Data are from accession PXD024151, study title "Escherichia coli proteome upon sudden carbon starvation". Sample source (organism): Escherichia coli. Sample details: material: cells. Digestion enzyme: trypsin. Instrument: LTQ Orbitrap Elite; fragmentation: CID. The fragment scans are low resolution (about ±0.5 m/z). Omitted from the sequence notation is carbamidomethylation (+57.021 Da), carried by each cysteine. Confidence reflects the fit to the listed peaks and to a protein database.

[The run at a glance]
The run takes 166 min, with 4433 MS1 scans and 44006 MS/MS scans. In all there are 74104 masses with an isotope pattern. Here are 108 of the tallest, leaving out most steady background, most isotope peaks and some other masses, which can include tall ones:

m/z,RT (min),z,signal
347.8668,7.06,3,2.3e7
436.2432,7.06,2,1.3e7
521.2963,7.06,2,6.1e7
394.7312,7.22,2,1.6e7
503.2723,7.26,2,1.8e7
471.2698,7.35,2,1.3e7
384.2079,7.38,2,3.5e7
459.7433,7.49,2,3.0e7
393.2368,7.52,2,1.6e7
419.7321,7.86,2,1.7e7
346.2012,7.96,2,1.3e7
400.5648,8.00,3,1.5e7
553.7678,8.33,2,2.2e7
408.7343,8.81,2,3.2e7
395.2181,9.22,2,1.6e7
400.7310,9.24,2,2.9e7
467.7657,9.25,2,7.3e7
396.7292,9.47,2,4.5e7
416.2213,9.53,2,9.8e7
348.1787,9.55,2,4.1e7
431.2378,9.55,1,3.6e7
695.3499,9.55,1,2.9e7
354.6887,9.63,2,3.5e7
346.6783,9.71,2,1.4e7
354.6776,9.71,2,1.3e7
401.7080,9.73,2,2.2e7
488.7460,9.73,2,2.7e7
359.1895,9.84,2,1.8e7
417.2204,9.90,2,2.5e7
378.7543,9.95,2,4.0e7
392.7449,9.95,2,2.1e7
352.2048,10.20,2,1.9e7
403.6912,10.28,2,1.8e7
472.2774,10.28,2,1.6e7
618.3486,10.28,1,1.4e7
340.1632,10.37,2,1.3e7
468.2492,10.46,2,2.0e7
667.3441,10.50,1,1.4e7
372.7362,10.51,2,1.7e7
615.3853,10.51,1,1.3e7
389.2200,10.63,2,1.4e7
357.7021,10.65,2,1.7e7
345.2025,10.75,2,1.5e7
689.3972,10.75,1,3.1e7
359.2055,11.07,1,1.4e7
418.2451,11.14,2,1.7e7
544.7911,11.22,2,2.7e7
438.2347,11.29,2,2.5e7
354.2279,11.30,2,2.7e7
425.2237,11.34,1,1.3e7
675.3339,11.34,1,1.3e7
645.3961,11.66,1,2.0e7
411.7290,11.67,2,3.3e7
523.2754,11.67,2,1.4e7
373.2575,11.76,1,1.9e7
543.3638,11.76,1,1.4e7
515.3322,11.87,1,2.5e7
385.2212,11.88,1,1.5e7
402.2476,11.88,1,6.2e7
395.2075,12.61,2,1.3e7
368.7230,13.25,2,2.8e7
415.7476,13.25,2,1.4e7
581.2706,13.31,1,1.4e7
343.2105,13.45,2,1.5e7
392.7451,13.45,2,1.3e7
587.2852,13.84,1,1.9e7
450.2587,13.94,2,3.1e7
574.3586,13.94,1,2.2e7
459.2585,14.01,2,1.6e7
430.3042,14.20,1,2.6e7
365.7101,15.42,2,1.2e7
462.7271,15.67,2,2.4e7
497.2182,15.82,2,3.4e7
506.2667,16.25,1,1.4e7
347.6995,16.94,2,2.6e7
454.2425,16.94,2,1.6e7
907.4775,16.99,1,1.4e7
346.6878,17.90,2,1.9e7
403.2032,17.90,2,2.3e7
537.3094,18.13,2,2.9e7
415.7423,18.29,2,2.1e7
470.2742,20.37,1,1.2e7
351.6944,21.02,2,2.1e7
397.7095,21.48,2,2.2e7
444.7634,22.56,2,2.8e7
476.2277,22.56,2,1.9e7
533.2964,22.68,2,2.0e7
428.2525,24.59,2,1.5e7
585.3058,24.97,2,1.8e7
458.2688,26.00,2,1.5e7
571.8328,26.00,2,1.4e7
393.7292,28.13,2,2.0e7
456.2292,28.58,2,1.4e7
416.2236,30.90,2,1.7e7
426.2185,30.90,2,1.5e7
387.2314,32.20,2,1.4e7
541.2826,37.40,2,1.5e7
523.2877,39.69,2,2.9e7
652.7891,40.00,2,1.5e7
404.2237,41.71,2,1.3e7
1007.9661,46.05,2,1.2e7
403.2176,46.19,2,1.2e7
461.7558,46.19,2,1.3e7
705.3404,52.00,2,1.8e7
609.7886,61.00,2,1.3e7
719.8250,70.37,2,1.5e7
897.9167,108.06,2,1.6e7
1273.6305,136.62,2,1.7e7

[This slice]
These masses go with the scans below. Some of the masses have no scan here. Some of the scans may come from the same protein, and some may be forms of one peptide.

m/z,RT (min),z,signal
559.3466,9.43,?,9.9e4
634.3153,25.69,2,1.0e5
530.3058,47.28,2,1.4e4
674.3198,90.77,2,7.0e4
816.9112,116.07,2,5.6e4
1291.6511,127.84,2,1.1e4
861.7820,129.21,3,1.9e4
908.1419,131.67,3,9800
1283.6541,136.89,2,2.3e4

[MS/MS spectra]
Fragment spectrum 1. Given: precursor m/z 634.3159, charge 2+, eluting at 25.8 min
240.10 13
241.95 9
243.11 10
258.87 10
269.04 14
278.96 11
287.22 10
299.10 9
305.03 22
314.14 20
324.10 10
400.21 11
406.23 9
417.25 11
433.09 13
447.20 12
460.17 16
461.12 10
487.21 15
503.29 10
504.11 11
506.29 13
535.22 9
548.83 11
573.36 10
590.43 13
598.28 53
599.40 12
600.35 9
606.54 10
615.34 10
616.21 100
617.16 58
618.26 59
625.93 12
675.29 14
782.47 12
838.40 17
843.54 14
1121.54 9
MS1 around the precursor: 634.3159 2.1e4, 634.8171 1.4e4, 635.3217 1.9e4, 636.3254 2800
Assignments: none
Rank 1: none found

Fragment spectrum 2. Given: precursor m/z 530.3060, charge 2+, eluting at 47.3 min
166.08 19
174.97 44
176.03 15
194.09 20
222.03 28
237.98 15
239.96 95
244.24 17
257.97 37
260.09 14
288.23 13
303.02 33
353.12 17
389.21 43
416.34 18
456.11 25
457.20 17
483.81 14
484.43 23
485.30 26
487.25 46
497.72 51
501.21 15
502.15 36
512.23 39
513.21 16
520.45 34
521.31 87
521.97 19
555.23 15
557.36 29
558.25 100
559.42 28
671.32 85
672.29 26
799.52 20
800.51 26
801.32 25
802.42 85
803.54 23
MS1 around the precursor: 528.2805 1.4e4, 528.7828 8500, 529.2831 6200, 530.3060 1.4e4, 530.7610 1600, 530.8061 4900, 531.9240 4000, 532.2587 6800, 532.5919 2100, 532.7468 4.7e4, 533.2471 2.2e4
Assignments: 174.97 is y1, 239.96 is b2-H2O, 244.24 is y4²⁺, 257.97 is b2, 303.02 is y2, 389.21 is b3, 416.34 is y3, 485.30 is b4-NH3, 487.25 is y4, 502.15 is b4, 521.31 is parent-H2O²⁺, 555.23 is b5-H2O, 558.25 is y5, 559.42 is y5+i, 671.32 is y6, 672.29 is y6+i, 802.42 is y7, 803.54 is y7+i
Rank 1: EKMIAALQR
Est. probability: 99%

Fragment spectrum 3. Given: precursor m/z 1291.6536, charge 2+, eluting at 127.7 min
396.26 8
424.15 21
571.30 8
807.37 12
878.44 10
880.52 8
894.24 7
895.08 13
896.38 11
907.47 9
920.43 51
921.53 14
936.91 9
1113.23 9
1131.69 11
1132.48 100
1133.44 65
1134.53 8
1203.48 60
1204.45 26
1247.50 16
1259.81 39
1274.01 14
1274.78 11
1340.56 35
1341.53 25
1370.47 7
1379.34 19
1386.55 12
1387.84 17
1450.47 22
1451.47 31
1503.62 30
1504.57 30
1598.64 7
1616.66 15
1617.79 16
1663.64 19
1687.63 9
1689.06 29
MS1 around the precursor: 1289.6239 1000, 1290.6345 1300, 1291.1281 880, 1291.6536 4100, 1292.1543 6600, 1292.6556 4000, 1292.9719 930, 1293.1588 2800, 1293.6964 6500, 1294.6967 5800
Assignments: 396.26 is a5, 424.15 is b5, 571.30 is b6, 807.37 is y8, 878.44 is b9-NH3, 894.24 is y17²⁺, 920.43 is y9, 921.53 is y9+i, 1132.48 is y11, 1133.44 is y11+i, 1203.48 is y12, 1204.45 is y12+i, 1340.56 is y13, 1341.53 is y13+i, 1450.47 is b14, 1503.62 is y14, 1504.57 is y14+i, 1598.64 is y15-H2O, 1616.66 is y15, 1617.79 is y15+i, 1687.63 is y16
Rank 1: [Gln->pyro-Glu]-QAGIAM[Oxidation]PQVAIYHAPDINAFATGAR
Est. probability: 99%

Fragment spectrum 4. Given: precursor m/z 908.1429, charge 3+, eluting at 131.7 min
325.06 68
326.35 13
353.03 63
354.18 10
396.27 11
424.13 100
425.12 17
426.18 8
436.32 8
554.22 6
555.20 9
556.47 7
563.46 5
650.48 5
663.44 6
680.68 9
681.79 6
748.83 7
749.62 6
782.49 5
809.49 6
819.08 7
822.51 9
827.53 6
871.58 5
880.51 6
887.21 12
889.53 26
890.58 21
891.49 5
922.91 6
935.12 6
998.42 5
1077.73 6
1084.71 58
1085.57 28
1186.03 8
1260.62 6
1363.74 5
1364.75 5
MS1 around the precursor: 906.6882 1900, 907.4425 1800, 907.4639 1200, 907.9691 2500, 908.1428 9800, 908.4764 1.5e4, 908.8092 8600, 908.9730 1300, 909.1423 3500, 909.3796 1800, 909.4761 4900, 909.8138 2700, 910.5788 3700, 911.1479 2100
Assignments: 325.06 is a4, 353.03 is b4, 354.18 is b4+i, 396.27 is a5, 424.13 is b5, 425.12 is b5+i, 554.22 is y15³⁺, 555.20 is b6, 680.68 is y13²⁺, 748.83 is y14²⁺, 880.51 is b17²⁺, 887.21 is y16²⁺, 1084.71 is y20²⁺, 1186.03 is y22²⁺, 1363.74 is b13, 1364.75 is b13+i
Rank 1: [Gln->pyro-Glu]-QAGIAMPQVAIYHAPDINAFATGARR
Est. probability: 90%

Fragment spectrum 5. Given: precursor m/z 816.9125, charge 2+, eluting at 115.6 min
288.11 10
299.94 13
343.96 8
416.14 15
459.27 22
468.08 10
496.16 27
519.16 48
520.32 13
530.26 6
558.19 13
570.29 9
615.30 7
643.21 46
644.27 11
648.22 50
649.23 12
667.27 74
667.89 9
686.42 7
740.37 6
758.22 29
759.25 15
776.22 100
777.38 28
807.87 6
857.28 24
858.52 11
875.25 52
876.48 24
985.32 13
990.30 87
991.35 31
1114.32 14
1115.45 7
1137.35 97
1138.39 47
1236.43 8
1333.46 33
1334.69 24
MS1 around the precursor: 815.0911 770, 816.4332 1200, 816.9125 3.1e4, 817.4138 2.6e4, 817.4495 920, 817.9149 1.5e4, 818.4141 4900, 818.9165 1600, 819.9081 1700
Assignments: 288.11 is y2 or b2, 416.14 is y3, 530.26 is y4, 558.19 is y9-H2O²⁺, 615.30 is b5, 643.21 is y5, 644.27 is y5+i, 807.87 is parent-H2O²⁺, 990.30 is b8, 991.35 is b8+i
Rank 1: WTPDDEM[Oxidation]VLNKLR
Est. probability: 90%

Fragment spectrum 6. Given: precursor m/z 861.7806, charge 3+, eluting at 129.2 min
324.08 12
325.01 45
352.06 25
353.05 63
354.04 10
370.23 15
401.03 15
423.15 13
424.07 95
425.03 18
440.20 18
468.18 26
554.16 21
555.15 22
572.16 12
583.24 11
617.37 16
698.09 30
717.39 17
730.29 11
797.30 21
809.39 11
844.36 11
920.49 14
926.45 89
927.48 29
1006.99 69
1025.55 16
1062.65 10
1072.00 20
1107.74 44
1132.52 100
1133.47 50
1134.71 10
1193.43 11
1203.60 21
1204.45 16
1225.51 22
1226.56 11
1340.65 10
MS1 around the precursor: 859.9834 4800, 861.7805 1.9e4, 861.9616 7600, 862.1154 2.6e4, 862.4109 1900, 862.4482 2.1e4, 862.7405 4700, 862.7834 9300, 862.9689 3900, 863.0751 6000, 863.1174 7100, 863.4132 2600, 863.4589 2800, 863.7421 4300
Compared with scan 3, the neutral mass is about 1.03 Da heavier. Shared peaks include that scan's y9, y11, y12 and y13.
Assignments: 352.06 is b4-H2O, 370.23 is b4, 423.15 is b5-H2O, 554.16 is b6-H2O, 555.15 is b6-NH3, 572.16 is b6, 717.39 is b14-H2O²⁺, 797.30 is b8, 809.39 is y15²⁺, 844.36 is y16²⁺, 920.49 is y9, 1006.99 is y19²⁺, 1062.65 is b11-H2O, 1072.00 is y20²⁺, 1107.74 is y21²⁺, 1132.52 is y11, 1133.47 is y11+i, 1203.60 is y12, 1204.45 is y12+i, 1225.51 is b12-H2O, 1226.56 is b12-H2O+i, 1340.65 is y13
Rank 1: QAGIAMPQVAIYHAPDINAFATGAR
Est. probability: 90%

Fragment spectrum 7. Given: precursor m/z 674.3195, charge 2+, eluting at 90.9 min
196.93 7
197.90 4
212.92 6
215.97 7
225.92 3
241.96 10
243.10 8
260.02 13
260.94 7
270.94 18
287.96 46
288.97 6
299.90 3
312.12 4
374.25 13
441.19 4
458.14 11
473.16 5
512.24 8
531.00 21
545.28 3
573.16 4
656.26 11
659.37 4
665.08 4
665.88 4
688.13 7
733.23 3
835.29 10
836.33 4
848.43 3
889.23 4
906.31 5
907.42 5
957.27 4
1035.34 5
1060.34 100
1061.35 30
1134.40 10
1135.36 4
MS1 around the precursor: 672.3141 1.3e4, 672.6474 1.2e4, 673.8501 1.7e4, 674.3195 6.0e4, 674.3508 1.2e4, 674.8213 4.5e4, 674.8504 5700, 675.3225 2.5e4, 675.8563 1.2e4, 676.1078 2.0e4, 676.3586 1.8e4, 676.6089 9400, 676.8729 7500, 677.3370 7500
Assignments: 260.02 is a2, 270.94 is b2-NH3, 287.96 is b2, 374.25 is y3, 473.16 is y4, 531.00 is y9²⁺, 665.08 is parent-H2O²⁺, 733.23 is y6, 848.43 is y7, 957.27 is b8-NH3, 1060.34 is y9, 1061.35 is y9+i
Rank 1: WTPDDEMVLNK
Est. probability: 99%

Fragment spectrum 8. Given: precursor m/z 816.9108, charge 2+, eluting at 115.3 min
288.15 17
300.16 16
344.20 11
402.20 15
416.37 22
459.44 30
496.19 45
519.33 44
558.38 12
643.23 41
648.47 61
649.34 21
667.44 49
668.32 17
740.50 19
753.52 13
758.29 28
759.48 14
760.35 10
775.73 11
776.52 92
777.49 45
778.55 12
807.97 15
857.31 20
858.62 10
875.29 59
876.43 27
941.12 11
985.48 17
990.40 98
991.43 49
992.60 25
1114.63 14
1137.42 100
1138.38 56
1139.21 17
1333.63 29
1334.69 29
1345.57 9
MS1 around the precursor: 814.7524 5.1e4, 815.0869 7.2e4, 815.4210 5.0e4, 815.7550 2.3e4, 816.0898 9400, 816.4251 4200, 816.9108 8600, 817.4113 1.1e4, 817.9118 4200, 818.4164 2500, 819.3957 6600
Same precursor as scan 5 and at about the same time. Recurring here: scan 5's b8, y3 and y5.
Assignments: 288.15 is b2 or y2, 416.37 is y3, 558.38 is y9-H2O²⁺, 643.23 is y5, 807.97 is parent-H2O²⁺, 990.40 is b8, 991.43 is b8+i, 1345.57 is b11 or y11
Rank 1: WTPDDEM[Oxidation]VLNKLR
Est. probability: 90%

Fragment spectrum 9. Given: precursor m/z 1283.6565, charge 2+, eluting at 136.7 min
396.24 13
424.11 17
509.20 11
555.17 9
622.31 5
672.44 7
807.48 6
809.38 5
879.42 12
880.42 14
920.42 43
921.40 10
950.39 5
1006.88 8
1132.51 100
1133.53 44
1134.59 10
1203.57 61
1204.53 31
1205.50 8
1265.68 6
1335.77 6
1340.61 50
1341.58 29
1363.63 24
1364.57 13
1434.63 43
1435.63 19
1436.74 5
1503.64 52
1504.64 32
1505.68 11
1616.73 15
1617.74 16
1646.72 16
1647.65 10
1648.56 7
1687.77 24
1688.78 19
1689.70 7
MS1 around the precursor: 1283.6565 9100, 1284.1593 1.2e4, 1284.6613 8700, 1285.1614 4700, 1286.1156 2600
Relative to scan 3, the neutral mass is about 15.99 Da lighter. Shared peaks include that scan's y8, y9, y11, y12, y13, y14, y15 and y16. Moved by the same mass: scan 3's b6 to 555.17, b14 to 1434.63.
Assignments: 396.24 is a5, 424.11 is b5, 555.17 is b6, 622.31 is y6, 807.48 is y8, 809.38 is y15²⁺, 879.42 is b9, 880.42 is b17²⁺, 920.42 is y9, 921.40 is y9+i, 950.39 is b10, 1006.88 is y19²⁺, 1132.51 is y11, 1133.53 is y11+i, 1203.57 is y12, 1204.53 is y12+i, 1340.61 is y13, 1341.58 is y13+i, 1363.63 is b13, 1364.57 is b13+i, 1434.63 is b14, 1435.63 is b14+i, 1503.64 is y14, 1504.64 is y14+i, 1616.73 is y15, 1617.74 is y15+i, 1646.72 is b16, 1647.65 is b16+i, 1687.77 is y16, 1688.78 is y16+i
Rank 1: [Gln->pyro-Glu]-QAGIAMPQVAIYHAPDINAFATGAR
Est. probability: 90%

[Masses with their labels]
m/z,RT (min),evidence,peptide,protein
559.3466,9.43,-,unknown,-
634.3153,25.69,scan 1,unknown,-
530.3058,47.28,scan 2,EKMIAALQR,htpX
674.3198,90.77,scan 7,WTPDDEMVLNK,era
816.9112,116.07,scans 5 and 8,WTPDDEM[Oxidation]VLNKLR,era
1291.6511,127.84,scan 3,[Gln->pyro-Glu]-QAGIAM[Oxidation]PQVAIYHAPDINAFATGAR,htpX
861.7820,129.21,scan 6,QAGIAMPQVAIYHAPDINAFATGAR,htpX
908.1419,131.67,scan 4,[Gln->pyro-Glu]-QAGIAMPQVAIYHAPDINAFATGARR,htpX
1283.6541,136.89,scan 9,[Gln->pyro-Glu]-QAGIAMPQVAIYHAPDINAFATGAR,htpX

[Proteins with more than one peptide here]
- Scans 2, 3, 4, 6 and 9: 3 peptides of Protease HtpX (htpX, P23894). These scans cover residues 88-113 and 236-244 of its 293 residues.
- Scans 5, 7 and 8: 2 peptides of GTPase Era (era, P58070). These scans cover residues 101-113 of its 301 residues.